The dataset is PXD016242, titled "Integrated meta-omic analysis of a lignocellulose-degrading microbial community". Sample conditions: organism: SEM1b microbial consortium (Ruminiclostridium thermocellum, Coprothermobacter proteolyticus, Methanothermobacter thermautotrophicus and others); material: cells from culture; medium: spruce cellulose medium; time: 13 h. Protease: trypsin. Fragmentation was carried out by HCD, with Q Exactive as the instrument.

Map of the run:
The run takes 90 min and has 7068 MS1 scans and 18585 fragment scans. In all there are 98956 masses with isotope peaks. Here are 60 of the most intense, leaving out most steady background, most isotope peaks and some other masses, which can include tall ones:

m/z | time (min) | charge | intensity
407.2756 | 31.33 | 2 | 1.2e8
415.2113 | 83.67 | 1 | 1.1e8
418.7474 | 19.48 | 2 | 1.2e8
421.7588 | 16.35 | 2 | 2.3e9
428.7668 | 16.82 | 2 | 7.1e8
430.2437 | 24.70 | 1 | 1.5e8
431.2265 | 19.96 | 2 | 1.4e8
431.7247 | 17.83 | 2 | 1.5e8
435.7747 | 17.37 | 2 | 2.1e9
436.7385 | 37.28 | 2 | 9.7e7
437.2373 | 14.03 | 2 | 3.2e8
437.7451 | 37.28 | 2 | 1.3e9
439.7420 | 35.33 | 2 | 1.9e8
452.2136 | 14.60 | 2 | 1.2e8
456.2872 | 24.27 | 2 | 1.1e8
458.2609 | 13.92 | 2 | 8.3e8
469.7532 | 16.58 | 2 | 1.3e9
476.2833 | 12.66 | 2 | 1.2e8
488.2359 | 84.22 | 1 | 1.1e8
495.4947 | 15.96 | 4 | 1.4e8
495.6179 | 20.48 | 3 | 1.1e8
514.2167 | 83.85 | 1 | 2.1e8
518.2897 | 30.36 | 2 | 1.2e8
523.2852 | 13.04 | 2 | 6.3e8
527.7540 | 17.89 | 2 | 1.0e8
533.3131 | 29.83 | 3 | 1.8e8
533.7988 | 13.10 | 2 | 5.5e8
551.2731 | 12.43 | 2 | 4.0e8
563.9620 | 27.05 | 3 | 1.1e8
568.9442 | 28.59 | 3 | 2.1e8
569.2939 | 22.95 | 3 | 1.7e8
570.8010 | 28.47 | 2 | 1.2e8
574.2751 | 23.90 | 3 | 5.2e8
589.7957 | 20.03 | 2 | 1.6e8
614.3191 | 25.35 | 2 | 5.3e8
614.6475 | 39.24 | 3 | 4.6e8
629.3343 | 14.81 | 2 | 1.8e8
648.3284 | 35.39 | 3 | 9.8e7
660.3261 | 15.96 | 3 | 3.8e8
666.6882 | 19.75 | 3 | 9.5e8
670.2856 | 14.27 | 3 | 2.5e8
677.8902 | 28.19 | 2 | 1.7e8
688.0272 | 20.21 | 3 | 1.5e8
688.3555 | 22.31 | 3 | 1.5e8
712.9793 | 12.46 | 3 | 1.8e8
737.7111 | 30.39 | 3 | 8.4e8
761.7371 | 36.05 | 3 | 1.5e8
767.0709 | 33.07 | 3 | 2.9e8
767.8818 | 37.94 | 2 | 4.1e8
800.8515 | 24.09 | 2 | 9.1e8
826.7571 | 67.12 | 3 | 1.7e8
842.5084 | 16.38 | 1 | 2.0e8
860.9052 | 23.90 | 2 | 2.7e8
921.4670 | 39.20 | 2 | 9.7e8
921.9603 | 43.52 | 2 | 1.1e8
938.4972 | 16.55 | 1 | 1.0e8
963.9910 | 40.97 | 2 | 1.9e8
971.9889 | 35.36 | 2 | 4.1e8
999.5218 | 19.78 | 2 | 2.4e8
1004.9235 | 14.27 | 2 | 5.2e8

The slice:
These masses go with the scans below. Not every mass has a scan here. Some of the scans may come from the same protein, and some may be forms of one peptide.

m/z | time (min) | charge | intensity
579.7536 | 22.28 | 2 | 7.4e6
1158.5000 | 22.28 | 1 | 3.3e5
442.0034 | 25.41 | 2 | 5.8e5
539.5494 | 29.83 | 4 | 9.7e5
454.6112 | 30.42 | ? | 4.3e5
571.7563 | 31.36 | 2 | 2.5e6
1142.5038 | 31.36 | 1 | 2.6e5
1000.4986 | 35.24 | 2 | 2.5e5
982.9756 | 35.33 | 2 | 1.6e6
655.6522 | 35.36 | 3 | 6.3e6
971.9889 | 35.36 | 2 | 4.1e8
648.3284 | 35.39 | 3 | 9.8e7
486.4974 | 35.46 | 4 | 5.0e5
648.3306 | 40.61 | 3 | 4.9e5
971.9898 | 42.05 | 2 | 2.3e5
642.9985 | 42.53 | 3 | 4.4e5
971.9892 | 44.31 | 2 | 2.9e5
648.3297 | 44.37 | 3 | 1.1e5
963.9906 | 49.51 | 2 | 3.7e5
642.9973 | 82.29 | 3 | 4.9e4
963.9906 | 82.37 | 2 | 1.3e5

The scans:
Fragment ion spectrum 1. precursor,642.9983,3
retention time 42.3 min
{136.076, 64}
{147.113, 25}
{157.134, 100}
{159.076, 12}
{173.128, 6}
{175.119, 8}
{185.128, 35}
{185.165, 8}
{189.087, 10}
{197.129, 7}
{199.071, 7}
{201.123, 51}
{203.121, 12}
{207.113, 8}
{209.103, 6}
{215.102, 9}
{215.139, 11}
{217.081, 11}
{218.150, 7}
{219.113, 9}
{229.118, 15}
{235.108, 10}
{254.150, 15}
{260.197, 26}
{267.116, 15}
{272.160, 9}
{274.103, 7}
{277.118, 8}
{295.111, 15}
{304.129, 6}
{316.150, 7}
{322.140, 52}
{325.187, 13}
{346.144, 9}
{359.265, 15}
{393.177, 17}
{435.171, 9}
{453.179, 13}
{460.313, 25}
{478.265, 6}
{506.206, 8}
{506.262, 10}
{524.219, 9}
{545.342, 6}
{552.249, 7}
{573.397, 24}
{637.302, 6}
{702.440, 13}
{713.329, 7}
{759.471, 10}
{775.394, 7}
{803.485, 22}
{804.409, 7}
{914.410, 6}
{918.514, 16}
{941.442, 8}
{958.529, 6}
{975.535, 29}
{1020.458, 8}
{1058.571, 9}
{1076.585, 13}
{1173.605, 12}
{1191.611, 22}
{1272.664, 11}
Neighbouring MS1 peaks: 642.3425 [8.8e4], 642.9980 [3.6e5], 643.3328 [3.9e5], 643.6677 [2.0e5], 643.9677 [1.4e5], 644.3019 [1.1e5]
Call: AISAYMVDTGDTELTVLK
Certainty: 99%
What each peak is: 136.076 -> imm Y; 147.113 -> y1; 157.134 -> a2; 159.076 -> internal SA; 173.128 -> internal IS-CO; 185.128 -> b2; 189.087 -> internal DT-CO; 197.129 -> internal LT-H2O; 199.071 -> internal DT-H2O; 201.123 -> internal IS; 207.113 -> internal AY-CO; 215.102 -> internal VD; 215.139 -> internal LT; 217.081 -> internal DT; 235.108 -> internal AY; 254.150 -> b3-H2O; 260.197 -> y2; 267.116 -> internal YM-CO; 272.160 -> b3; 274.103 -> internal DTG; 295.111 -> internal YM; 304.129 -> internal SAY-H2O; 316.150 -> internal VDT; 322.140 -> internal SAY; 325.187 -> b4-H2O; 346.144 -> internal MVD; 359.265 -> y3; 453.179 -> internal SAYM; 460.313 -> y4; 478.265 -> a5; 506.262 -> b5; 573.397 -> y5; 637.302 -> b6; 702.440 -> y6; 803.485 -> y7; 918.514 -> y8; 975.535 -> y9; 1058.571 -> y10-H2O; 1076.585 -> y10; 1173.605 -> y11-H2O; 1191.611 -> y11; 1272.664 -> y12-H2O

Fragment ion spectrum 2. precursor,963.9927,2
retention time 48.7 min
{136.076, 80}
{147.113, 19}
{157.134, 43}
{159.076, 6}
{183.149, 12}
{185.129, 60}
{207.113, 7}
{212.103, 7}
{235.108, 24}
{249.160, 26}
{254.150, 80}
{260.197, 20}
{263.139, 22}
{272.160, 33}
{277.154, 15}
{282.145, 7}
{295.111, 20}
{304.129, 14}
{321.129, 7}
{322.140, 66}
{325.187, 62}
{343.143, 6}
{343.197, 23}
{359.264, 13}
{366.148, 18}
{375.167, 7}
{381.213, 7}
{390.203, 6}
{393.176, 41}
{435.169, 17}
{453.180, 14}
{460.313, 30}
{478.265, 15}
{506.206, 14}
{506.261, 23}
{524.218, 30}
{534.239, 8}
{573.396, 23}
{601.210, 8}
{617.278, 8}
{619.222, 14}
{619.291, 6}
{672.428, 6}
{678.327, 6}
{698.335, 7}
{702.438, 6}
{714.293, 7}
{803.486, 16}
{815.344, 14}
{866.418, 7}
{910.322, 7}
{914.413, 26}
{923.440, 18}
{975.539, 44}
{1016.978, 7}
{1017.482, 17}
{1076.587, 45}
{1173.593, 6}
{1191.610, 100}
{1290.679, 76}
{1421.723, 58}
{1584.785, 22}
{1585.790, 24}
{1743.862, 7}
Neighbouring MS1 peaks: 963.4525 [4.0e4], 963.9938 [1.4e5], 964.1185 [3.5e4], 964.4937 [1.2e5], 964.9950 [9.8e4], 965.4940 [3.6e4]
Same neutral mass as scan 1, in a different charge state, but 6 min later. The peaks in common include scan 1's y3, y4, y5, y6, y7, y9, y10 and y11.
Call: AISAYMVDTGDTELTVLK
Certainty: 99%
What each peak is: 136.076 -> imm Y; 147.113 -> y1; 157.134 -> a2; 159.076 -> internal SA; 185.129 -> b2; 207.113 -> internal AY-CO; 235.108 -> internal AY; 254.150 -> b3-H2O; 260.197 -> y2; 272.160 -> b3; 295.111 -> internal YM; 304.129 -> internal SAY-H2O; 322.140 -> internal SAY; 325.187 -> b4-H2O; 343.197 -> b4; 359.264 -> y3; 366.148 -> internal AYM; 453.180 -> internal SAYM; 460.313 -> y4; 478.265 -> a5; 506.261 -> b5; 573.396 -> y5; 619.291 -> b6-H2O; 702.438 -> y6; 803.486 -> y7; 975.539 -> y9; 1076.587 -> y10; 1173.593 -> y11-H2O; 1191.610 -> y11; 1290.679 -> y12; 1421.723 -> y13; 1584.785 -> y14; 1585.790 -> y14 13C

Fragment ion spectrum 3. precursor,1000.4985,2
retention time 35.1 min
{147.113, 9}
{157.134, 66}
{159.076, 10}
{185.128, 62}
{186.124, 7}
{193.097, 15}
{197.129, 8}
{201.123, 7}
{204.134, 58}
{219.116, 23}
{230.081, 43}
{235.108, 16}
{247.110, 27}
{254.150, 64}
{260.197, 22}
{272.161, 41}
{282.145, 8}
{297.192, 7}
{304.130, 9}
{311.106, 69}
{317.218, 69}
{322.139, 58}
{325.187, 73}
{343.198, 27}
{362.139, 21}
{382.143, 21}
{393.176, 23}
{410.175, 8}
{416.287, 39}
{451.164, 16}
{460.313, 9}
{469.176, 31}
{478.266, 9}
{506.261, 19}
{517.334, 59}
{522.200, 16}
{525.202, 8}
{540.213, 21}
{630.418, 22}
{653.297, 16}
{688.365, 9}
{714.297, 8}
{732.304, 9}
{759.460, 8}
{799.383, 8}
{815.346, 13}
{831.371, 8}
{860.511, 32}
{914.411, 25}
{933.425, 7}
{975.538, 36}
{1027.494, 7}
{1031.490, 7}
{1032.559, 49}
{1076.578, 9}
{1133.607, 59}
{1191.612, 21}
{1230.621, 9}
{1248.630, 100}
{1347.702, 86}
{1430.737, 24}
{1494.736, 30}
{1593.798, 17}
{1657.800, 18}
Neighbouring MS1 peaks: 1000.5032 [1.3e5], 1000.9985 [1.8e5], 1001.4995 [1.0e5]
Call: no confident match

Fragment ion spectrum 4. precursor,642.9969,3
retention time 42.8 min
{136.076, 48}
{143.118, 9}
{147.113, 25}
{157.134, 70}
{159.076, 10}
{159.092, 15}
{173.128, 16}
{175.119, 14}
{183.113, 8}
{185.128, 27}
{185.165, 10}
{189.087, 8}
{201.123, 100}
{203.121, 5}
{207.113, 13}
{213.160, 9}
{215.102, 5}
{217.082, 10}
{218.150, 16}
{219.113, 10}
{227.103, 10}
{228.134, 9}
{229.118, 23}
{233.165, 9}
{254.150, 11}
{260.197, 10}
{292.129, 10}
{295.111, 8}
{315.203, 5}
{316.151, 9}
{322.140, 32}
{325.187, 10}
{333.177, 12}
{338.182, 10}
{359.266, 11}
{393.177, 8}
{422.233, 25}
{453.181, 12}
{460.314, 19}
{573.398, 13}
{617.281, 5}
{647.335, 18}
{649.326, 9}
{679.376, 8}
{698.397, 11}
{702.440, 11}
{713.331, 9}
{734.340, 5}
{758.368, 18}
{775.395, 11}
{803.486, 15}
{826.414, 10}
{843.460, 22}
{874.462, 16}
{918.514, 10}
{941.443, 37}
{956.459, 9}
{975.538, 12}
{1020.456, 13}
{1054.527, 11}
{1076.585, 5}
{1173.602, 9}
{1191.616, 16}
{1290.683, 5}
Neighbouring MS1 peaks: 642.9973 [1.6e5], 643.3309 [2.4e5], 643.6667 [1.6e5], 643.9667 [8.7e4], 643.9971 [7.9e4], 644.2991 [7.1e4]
The same neutral mass as scan 2, in a different charge state, but 6 min earlier. Recurring here: scan 2's y4, y5, y6, y7, y9, y10, y11 and y12.
Call: AISAYMVDTGDTELTVLK
Certainty: 99%
What each peak is: 136.076 -> imm Y; 147.113 -> y1; 157.134 -> a2; 185.128 -> b2; 254.150 -> b3-H2O; 260.197 -> y2; 316.151 -> internal VDT; 322.140 -> internal SAY; 325.187 -> b4-H2O; 359.266 -> y3; 453.181 -> internal SAYM; 460.314 -> y4; 573.398 -> y5; 702.440 -> y6; 803.486 -> y7; 918.514 -> y8; 975.538 -> y9; 1076.585 -> y10; 1173.602 -> y11-H2O; 1191.616 -> y11; 1290.683 -> y12

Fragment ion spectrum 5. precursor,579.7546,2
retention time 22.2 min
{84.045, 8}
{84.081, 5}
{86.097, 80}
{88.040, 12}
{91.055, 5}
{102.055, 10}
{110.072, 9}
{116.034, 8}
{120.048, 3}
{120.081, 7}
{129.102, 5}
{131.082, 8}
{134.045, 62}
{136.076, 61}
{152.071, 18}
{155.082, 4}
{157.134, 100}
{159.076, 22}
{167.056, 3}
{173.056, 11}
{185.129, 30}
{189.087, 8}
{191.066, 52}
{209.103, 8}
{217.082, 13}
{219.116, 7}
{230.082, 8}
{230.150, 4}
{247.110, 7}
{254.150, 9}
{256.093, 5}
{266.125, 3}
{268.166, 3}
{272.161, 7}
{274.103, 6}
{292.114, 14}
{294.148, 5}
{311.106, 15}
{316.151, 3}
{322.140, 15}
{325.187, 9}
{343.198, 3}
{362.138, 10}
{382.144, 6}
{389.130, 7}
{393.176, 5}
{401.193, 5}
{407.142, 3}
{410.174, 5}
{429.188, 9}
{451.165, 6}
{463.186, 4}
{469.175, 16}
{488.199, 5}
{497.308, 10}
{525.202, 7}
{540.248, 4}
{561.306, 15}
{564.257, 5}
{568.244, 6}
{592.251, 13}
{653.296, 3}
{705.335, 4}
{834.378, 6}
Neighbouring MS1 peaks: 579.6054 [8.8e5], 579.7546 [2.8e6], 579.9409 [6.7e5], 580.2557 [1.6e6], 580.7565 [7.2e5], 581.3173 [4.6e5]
Against scan 2, the neutral mass is about 768.48 Da lighter. Shared peaks include that scan's b2, b3 and b4.
Call: AISAYM[+15.9949]VDTGD
Certainty: 99%
What each peak is: 86.097 -> imm L/I; 88.040 -> imm D; 116.034 -> y1-H2O; 131.082 -> internal SA-CO; 134.045 -> y1; 136.076 -> imm Y; 157.134 -> a2; 159.076 -> internal SA; 173.056 -> y2-H2O; 185.129 -> b2; 189.087 -> internal DT-CO; 191.066 -> y2; 217.082 -> internal DT; 219.116 -> internal M[+15.9949]V-CO; 247.110 -> internal M[+15.9949]V; 254.150 -> b3-H2O; 272.161 -> b3; 274.103 -> y3-H2O; 292.114 -> y3; 311.106 -> internal YM[+15.9949]; 316.151 -> internal VDT; 322.140 -> internal SAY; 325.187 -> b4-H2O; 343.198 -> b4; 362.138 -> internal M[+15.9949]VD; 382.144 -> internal AYM[+15.9949]; 389.130 -> y4-H2O; 407.142 -> y4; 410.174 -> internal YM[+15.9949]V; 463.186 -> internal M[+15.9949]VDT; 469.175 -> internal SAYM[+15.9949]; 488.199 -> y5-H2O; 525.202 -> internal YM[+15.9949]VD; 653.296 -> b6

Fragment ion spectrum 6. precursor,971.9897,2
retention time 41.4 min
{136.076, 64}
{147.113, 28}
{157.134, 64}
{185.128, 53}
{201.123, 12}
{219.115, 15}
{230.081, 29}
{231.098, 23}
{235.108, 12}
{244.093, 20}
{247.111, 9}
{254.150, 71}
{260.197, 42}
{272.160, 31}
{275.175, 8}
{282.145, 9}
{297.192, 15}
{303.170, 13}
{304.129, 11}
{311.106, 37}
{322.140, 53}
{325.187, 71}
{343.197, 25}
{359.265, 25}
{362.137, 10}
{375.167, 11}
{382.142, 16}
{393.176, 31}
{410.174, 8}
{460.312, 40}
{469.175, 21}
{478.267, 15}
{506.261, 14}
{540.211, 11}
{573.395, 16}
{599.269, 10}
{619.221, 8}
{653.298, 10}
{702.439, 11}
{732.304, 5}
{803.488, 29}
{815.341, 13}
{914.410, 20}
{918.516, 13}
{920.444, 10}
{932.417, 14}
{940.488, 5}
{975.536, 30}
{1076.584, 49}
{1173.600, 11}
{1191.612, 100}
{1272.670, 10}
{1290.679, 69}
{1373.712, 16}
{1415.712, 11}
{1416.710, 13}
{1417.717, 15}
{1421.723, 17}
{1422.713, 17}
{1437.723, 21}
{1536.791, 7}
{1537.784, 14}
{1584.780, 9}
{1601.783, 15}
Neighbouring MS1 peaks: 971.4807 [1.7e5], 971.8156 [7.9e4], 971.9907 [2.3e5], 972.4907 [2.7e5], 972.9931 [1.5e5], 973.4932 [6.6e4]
Compared with scan 1, this peptide measures about 15.99 Da heavier. Shared peaks include that scan's y4, y5, y6, y7, y8, y9, y10 and y11. Moved by the same mass: scan 1's b6 to 653.298.
Call: AISAYM[+15.9949]VDTGDTELTVLK
Certainty: 99%
What each peak is: 136.076 -> imm Y; 147.113 -> y1; 157.134 -> a2; 185.128 -> b2; 201.123 -> internal IS; 219.115 -> internal M[+15.9949]V-CO; 231.098 -> internal TE; 235.108 -> internal AY; 247.111 -> internal M[+15.9949]V; 254.150 -> b3-H2O; 260.197 -> y2; 272.160 -> b3; 304.129 -> internal SAY-H2O; 311.106 -> internal YM[+15.9949]; 322.140 -> internal SAY; 325.187 -> b4-H2O; 343.197 -> b4; 359.265 -> y3; 362.137 -> internal M[+15.9949]VD; 382.142 -> internal AYM[+15.9949]; 410.174 -> internal YM[+15.9949]V; 460.312 -> y4; 469.175 -> internal SAYM[+15.9949]; 478.267 -> a5; 506.261 -> b5; 573.395 -> y5; 653.298 -> b6; 702.439 -> y6; 803.488 -> y7; 918.516 -> y8; 975.536 -> y9; 1076.584 -> y10; 1173.600 -> y11-H2O; 1191.612 -> y11; 1272.670 -> y12-H2O; 1290.679 -> y12; 1373.712 -> y13-CH4SO; 1437.723 -> y13

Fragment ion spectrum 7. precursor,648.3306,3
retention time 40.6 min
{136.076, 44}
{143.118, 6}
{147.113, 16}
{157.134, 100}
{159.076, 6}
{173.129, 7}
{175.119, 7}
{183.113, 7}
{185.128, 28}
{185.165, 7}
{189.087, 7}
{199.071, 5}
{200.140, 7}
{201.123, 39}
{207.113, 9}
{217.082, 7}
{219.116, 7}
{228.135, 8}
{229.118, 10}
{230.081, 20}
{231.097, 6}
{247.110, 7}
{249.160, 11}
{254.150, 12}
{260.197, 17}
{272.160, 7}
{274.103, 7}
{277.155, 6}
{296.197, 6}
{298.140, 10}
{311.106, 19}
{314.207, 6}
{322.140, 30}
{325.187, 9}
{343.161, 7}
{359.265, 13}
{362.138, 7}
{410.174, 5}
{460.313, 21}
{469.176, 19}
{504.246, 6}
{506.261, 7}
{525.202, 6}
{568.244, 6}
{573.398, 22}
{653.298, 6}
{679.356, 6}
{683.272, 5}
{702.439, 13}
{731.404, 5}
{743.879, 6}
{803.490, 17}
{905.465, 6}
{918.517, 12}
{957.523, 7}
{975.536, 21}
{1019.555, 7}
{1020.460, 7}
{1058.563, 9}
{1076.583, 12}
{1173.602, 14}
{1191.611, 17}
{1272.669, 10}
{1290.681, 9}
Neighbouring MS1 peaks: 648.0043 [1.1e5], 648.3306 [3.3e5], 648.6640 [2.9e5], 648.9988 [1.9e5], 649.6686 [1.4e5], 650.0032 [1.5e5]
Same neutral mass as scan 6, at another charge. Shared peaks include that scan's y5, y6, y7, y8, y9, y10, y11 and y12.
Call: AISAYM[+15.9949]VDTGDTELTVLK
Certainty: 99%
What each peak is: 136.076 -> imm Y; 147.113 -> y1; 157.134 -> a2; 159.076 -> internal SA; 173.129 -> internal IS-CO; 183.113 -> internal IS-H2O; 185.128 -> b2; 189.087 -> internal DT-CO; 199.071 -> internal DT-H2O; 201.123 -> internal IS; 217.082 -> internal DT; 219.116 -> internal M[+15.9949]V-CO; 231.097 -> internal TE; 247.110 -> internal M[+15.9949]V; 254.150 -> b3-H2O; 260.197 -> y2; 272.160 -> b3; 274.103 -> internal DTG; 296.197 -> internal LTV-H2O; 311.106 -> internal YM[+15.9949]; 314.207 -> internal LTV; 322.140 -> internal SAY; 325.187 -> b4-H2O; 359.265 -> y3; 362.138 -> internal M[+15.9949]VD; 410.174 -> internal YM[+15.9949]V; 460.313 -> y4; 469.176 -> internal SAYM[+15.9949]; 506.261 -> b5; 525.202 -> internal YM[+15.9949]VD; 573.398 -> y5; 653.298 -> b6; 702.439 -> y6; 803.490 -> y7; 918.517 -> y8; 957.523 -> y9-H2O; 975.536 -> y9; 1076.583 -> y10; 1173.602 -> y11-H2O; 1191.611 -> y11; 1272.669 -> y12-H2O; 1290.681 -> y12

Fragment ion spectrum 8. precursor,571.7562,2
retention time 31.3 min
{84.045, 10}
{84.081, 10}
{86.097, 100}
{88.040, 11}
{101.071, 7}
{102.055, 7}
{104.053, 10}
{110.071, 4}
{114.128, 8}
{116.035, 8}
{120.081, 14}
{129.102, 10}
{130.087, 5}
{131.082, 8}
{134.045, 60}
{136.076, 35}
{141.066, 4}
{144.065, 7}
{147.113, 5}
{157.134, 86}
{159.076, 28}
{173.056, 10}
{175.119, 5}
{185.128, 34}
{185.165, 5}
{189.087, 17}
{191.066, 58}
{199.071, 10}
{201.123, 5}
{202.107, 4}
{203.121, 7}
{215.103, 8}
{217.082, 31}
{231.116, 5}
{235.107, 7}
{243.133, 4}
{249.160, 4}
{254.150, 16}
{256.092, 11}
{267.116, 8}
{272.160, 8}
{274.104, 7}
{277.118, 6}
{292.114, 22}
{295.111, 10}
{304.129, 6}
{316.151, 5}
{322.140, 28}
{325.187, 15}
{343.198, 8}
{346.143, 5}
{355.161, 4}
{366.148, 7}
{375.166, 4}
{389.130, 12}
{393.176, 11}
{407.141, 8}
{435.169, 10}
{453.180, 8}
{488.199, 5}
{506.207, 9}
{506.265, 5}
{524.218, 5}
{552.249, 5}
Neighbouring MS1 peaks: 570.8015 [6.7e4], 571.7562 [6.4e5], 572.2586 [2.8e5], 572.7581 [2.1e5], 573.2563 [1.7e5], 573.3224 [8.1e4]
Against scan 5, this peptide measures about 16.00 Da lighter. Shared peaks include scan 5's b2, b3, b4, y1, y2, y3 and y4.
Call: AISAYMVDTGD
Certainty: 99%
What each peak is: 86.097 -> imm L/I; 88.040 -> imm D; 104.053 -> imm M; 116.035 -> y1-H2O; 131.082 -> internal SA-CO; 134.045 -> y1; 136.076 -> imm Y; 141.066 -> internal SA-H2O; 157.134 -> a2; 159.076 -> internal SA; 173.056 -> y2-H2O; 185.128 -> b2; 189.087 -> internal DT-CO; 191.066 -> y2; 199.071 -> internal DT-H2O; 201.123 -> internal IS; 203.121 -> internal MV-CO; 215.103 -> internal VD; 217.082 -> internal DT; 231.116 -> internal MV; 235.107 -> internal AY; 254.150 -> b3-H2O; 267.116 -> internal YM-CO; 272.160 -> b3; 274.104 -> y3-H2O; 292.114 -> y3; 295.111 -> internal YM; 304.129 -> internal SAY-H2O; 316.151 -> internal VDT; 322.140 -> internal SAY; 325.187 -> b4-H2O; 343.198 -> b4; 346.143 -> internal MVD; 366.148 -> internal AYM; 389.130 -> y4-H2O; 407.141 -> y4; 453.180 -> internal SAYM; 488.199 -> y5-H2O; 506.207 -> y5; 506.265 -> b5

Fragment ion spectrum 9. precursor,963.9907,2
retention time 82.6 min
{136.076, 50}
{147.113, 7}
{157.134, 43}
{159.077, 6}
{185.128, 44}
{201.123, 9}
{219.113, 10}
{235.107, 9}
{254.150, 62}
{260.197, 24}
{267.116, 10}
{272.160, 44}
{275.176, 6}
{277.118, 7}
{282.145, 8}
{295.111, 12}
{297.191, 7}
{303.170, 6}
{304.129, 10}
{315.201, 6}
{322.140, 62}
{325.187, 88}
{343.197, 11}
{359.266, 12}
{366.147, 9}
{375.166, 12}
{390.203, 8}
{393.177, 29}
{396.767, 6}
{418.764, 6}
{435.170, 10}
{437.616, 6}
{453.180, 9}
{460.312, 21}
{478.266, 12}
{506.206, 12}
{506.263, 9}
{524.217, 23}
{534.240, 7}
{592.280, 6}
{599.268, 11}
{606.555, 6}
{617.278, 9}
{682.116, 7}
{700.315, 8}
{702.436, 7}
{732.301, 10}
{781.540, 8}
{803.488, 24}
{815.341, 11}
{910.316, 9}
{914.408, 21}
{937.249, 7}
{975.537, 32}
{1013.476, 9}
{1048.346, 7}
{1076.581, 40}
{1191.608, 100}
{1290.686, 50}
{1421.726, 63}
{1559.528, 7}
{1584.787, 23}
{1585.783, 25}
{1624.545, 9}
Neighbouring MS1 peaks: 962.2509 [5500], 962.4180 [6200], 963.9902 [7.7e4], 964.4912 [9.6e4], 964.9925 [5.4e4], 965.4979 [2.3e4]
Same neutral mass as scan 4, at another charge, but 40 min later. Recurring here: scan 4's y3, y4, y6, y7, y9, y10, y11 and y12.
Call: AISAYMVDTGDTELTVLK
Certainty: 99%
What each peak is: 136.076 -> imm Y; 147.113 -> y1; 157.134 -> a2; 159.077 -> internal SA; 185.128 -> b2; 201.123 -> internal IS; 235.107 -> internal AY; 254.150 -> b3-H2O; 260.197 -> y2; 267.116 -> internal YM-CO; 272.160 -> b3; 295.111 -> internal YM; 304.129 -> internal SAY-H2O; 315.201 -> a4; 322.140 -> internal SAY; 325.187 -> b4-H2O; 343.197 -> b4; 359.266 -> y3; 366.147 -> internal AYM; 453.180 -> internal SAYM; 460.312 -> y4; 478.266 -> a5; 506.263 -> b5; 702.436 -> y6; 803.488 -> y7; 975.537 -> y9; 1076.581 -> y10; 1191.608 -> y11; 1290.686 -> y12; 1421.726 -> y13; 1584.787 -> y14; 1585.783 -> y14 13C

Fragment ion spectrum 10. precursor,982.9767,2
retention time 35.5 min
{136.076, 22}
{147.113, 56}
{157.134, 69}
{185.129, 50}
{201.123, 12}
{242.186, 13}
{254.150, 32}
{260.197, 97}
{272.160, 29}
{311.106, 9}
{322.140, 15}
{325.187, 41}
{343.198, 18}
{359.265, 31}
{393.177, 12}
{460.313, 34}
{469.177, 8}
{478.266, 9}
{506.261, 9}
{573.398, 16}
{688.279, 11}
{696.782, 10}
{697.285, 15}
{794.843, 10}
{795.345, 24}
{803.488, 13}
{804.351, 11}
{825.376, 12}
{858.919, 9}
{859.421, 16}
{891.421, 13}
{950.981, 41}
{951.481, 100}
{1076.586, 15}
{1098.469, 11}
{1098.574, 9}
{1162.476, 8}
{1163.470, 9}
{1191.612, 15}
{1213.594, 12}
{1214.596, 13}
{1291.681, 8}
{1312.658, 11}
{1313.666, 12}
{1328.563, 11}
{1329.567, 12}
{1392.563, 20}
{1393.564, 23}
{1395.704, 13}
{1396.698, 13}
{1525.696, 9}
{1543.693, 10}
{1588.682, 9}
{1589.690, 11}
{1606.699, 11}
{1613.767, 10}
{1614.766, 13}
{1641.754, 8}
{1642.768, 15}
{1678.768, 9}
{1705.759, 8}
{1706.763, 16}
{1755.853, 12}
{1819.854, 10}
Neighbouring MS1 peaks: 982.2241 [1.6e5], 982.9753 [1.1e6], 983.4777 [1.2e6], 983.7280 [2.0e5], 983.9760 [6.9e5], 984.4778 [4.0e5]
Compared with scan 7, the neutral mass is about 21.97 Da heavier. Shared peaks include scan 7's b5, y1, y2, y3, y4, y5, y7 and y10. Shifted by that mass: scan 7's y11 to 1213.594, y12 to 1312.658.
Call: AISAYM[+15.9949]VDTGDTELTVLK, carrying a sodium ion in place of a proton (+21.982 Da) at an undetermined site
Certainty: 90%
What each peak is: 136.076 -> imm Y; 147.113 -> y1; 157.134 -> a2; 185.129 -> b2; 201.123 -> internal IS; 242.186 -> y2-H2O; 254.150 -> b3-H2O; 260.197 -> y2; 272.160 -> b3; 311.106 -> internal YM[+15.9949]; 322.140 -> internal SAY; 325.187 -> b4-H2O; 343.198 -> b4; 359.265 -> y3; 460.313 -> y4; 469.177 -> internal SAYM[+15.9949]; 478.266 -> a5; 506.261 -> b5; 573.398 -> y5; 803.488 -> y7; 825.376 -> b8-CH4SO; 950.981 -> parent-CH4SO++; 1076.586 -> y10; 1098.469 -> b11-CH4SO; 1162.476 -> b11; 1163.470 -> b11 13C; 1213.594 -> y11; 1214.596 -> y11 13C; 1312.658 -> y12; 1313.666 -> y12 13C; 1328.563 -> b13-CH4SO; 1329.567 -> b13-CH4SO 13C; 1392.563 -> b13; 1393.564 -> b13 13C; 1395.704 -> y13-CH4SO; 1396.698 -> y13-CH4SO 13C; 1588.682 -> b15-H2O; 1589.690 -> b15-H2O 13C; 1606.699 -> b15; 1641.754 -> b16-CH4SO; 1642.768 -> b16-CH4SO 13C; 1705.759 -> b16; 1706.763 -> b16 13C

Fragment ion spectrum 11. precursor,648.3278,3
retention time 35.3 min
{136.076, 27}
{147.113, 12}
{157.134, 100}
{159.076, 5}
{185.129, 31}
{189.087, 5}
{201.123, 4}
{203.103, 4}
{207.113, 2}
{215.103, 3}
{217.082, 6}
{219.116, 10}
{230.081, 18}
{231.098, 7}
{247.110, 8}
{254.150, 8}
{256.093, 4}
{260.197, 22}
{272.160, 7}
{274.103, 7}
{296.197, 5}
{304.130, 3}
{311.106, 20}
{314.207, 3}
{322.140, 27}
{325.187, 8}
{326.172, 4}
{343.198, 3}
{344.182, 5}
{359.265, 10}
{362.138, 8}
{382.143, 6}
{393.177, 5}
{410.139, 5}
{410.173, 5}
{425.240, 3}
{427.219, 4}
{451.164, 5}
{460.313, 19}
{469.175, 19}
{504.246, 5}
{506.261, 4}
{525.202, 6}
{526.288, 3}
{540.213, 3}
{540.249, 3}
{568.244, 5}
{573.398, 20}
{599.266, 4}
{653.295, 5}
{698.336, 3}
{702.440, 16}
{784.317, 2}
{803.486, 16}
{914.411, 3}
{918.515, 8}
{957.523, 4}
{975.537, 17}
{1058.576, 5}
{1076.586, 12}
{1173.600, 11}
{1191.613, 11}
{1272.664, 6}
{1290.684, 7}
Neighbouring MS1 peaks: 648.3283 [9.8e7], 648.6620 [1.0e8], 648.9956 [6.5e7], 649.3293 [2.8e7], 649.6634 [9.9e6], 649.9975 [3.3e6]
Same neutral mass as scan 6, in a different charge state, but 6 min earlier. Shared peaks include scan 6's y5, y6, y7, y8, y9, y10, y11 and y12.
Call: AISAYM[+15.9949]VDTGDTELTVLK
Certainty: 99%
What each peak is: 136.076 -> imm Y; 147.113 -> y1; 157.134 -> a2; 159.076 -> internal SA; 185.129 -> b2; 189.087 -> internal DT-CO; 201.123 -> internal IS; 203.103 -> internal TE-CO; 215.103 -> internal VD; 217.082 -> internal DT; 219.116 -> internal M[+15.9949]V-CO; 231.098 -> internal TE; 247.110 -> internal M[+15.9949]V; 254.150 -> b3-H2O; 256.093 -> internal DTG-H2O; 260.197 -> y2; 272.160 -> b3; 274.103 -> internal DTG; 296.197 -> internal LTV-H2O; 304.130 -> internal SAY-H2O; 311.106 -> internal YM[+15.9949]; 314.207 -> internal LTV; 322.140 -> internal SAY; 325.187 -> b4-H2O; 326.172 -> internal TEL-H2O; 343.198 -> b4; 344.182 -> internal TEL; 359.265 -> y3; 362.138 -> internal M[+15.9949]VD; 382.143 -> internal AYM[+15.9949]; 410.173 -> internal YM[+15.9949]V; 460.313 -> y4; 469.175 -> internal SAYM[+15.9949]; 506.261 -> b5; 525.202 -> internal YM[+15.9949]VD; 573.398 -> y5; 653.295 -> b6; 702.440 -> y6; 803.486 -> y7; 918.515 -> y8; 957.523 -> y9-H2O; 975.537 -> y9; 1058.576 -> y10-H2O; 1076.586 -> y10; 1173.600 -> y11-H2O; 1191.613 -> y11; 1272.664 -> y12-H2O; 1290.684 -> y12

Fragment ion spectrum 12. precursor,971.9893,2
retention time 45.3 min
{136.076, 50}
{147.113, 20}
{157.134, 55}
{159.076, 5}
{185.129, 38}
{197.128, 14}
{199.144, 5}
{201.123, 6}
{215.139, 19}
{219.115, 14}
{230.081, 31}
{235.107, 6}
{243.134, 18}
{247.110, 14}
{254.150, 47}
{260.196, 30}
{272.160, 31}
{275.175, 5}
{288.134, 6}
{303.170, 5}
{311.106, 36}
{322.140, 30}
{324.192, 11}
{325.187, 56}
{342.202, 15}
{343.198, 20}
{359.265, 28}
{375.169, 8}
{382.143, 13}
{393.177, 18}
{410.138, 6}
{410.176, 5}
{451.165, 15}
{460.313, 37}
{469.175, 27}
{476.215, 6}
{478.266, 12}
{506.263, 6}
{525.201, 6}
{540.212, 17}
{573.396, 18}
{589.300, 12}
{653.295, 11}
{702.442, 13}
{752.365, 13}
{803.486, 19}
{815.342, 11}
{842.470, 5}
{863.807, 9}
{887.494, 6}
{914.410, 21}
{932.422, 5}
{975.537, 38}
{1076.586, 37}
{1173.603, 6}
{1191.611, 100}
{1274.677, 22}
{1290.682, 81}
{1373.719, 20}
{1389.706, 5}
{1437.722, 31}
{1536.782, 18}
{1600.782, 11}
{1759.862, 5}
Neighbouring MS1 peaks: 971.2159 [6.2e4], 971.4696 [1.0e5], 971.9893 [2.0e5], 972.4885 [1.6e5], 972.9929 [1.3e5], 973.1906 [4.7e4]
Same precursor as scan 6, but 4 min later. Recurring here: that scan's y5, y6, y7, y9, y10, y11, y12 and y13.
Call: AISAYM[+15.9949]VDTGDTELTVLK
Certainty: 99%
What each peak is: 136.076 -> imm Y; 147.113 -> y1; 157.134 -> a2; 159.076 -> internal SA; 185.129 -> b2; 197.128 -> internal LT-H2O; 201.123 -> internal IS; 215.139 -> internal LT; 219.115 -> internal M[+15.9949]V-CO; 235.107 -> internal AY; 243.134 -> internal EL; 247.110 -> internal M[+15.9949]V; 254.150 -> b3-H2O; 260.196 -> y2; 272.160 -> b3; 311.106 -> internal YM[+15.9949]; 322.140 -> internal SAY; 325.187 -> b4-H2O; 343.198 -> b4; 359.265 -> y3; 382.143 -> internal AYM[+15.9949]; 410.176 -> internal YM[+15.9949]V; 460.313 -> y4; 469.175 -> internal SAYM[+15.9949]; 478.266 -> a5; 506.263 -> b5; 525.201 -> internal YM[+15.9949]VD; 573.396 -> y5; 589.300 -> b6-CH4SO; 653.295 -> b6; 702.442 -> y6; 752.365 -> b7; 803.486 -> y7; 975.537 -> y9; 1076.586 -> y10; 1173.603 -> y11-H2O; 1191.611 -> y11; 1290.682 -> y12; 1373.719 -> y13-CH4SO; 1437.722 -> y13; 1536.782 -> y14-CH4SO; 1600.782 -> y14

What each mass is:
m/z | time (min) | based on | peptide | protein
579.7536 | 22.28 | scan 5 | AISAYM[+15.9949]VDTGD | Prepilin-type N-terminal cleavage/methylation domain-containing protein (A3DEF7)
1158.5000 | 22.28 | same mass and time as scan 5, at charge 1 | AISAYM[+15.9949]VDTGD | Prepilin-type N-terminal cleavage/methylation domain-containing protein (A3DEF7)
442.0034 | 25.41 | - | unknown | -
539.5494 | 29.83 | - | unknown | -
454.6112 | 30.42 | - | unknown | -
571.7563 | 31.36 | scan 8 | AISAYMVDTGD | Prepilin-type N-terminal cleavage/methylation domain-containing protein (A3DEF7)
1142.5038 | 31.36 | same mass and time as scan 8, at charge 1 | AISAYMVDTGD | Prepilin-type N-terminal cleavage/methylation domain-containing protein (A3DEF7)
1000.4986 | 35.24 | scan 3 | unknown | -
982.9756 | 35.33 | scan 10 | AISAYM[+15.9949]VDTGDTELTVLK with a sodium ion in place of a proton (+21.982 Da) (unlocalised) | Prepilin-type N-terminal cleavage/methylation domain-containing protein (A3DEF7)
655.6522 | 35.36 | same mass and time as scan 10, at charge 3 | AISAYM[+15.9949]VDTGDTELTVLK plus a sodium ion in place of a proton (+21.982 Da), site not determined | Prepilin-type N-terminal cleavage/methylation domain-containing protein (A3DEF7)
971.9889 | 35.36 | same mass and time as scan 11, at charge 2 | AISAYM[+15.9949]VDTGDTELTVLK | Prepilin-type N-terminal cleavage/methylation domain-containing protein (A3DEF7)
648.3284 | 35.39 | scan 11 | AISAYM[+15.9949]VDTGDTELTVLK | Prepilin-type N-terminal cleavage/methylation domain-containing protein (A3DEF7)
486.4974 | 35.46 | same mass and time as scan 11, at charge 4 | AISAYM[+15.9949]VDTGDTELTVLK | Prepilin-type N-terminal cleavage/methylation domain-containing protein (A3DEF7)
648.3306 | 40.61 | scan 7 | AISAYM[+15.9949]VDTGDTELTVLK | Prepilin-type N-terminal cleavage/methylation domain-containing protein (A3DEF7)
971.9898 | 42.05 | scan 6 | AISAYM[+15.9949]VDTGDTELTVLK | Prepilin-type N-terminal cleavage/methylation domain-containing protein (A3DEF7)
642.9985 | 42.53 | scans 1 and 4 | AISAYMVDTGDTELTVLK | Prepilin-type N-terminal cleavage/methylation domain-containing protein (A3DEF7)
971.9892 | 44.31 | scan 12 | AISAYM[+15.9949]VDTGDTELTVLK | Prepilin-type N-terminal cleavage/methylation domain-containing protein (A3DEF7)
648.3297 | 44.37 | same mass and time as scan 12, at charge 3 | AISAYM[+15.9949]VDTGDTELTVLK | Prepilin-type N-terminal cleavage/methylation domain-containing protein (A3DEF7)
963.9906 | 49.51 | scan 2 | AISAYMVDTGDTELTVLK | Prepilin-type N-terminal cleavage/methylation domain-containing protein (A3DEF7)
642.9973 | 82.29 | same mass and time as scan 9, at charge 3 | AISAYMVDTGDTELTVLK | Prepilin-type N-terminal cleavage/methylation domain-containing protein (A3DEF7)
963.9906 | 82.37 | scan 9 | AISAYMVDTGDTELTVLK | Prepilin-type N-terminal cleavage/methylation domain-containing protein (A3DEF7)

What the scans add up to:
- Scans 1, 2, 4, 5, 6, 7, 8, 9, 10, 11 and 12: 2 peptides of Prepilin-type N-terminal cleavage/methylation domain-containing protein (Cthe_1104, A3DEF7, Acetivibrio thermocellus). These scans cover residues 56-73 of its 176 residues.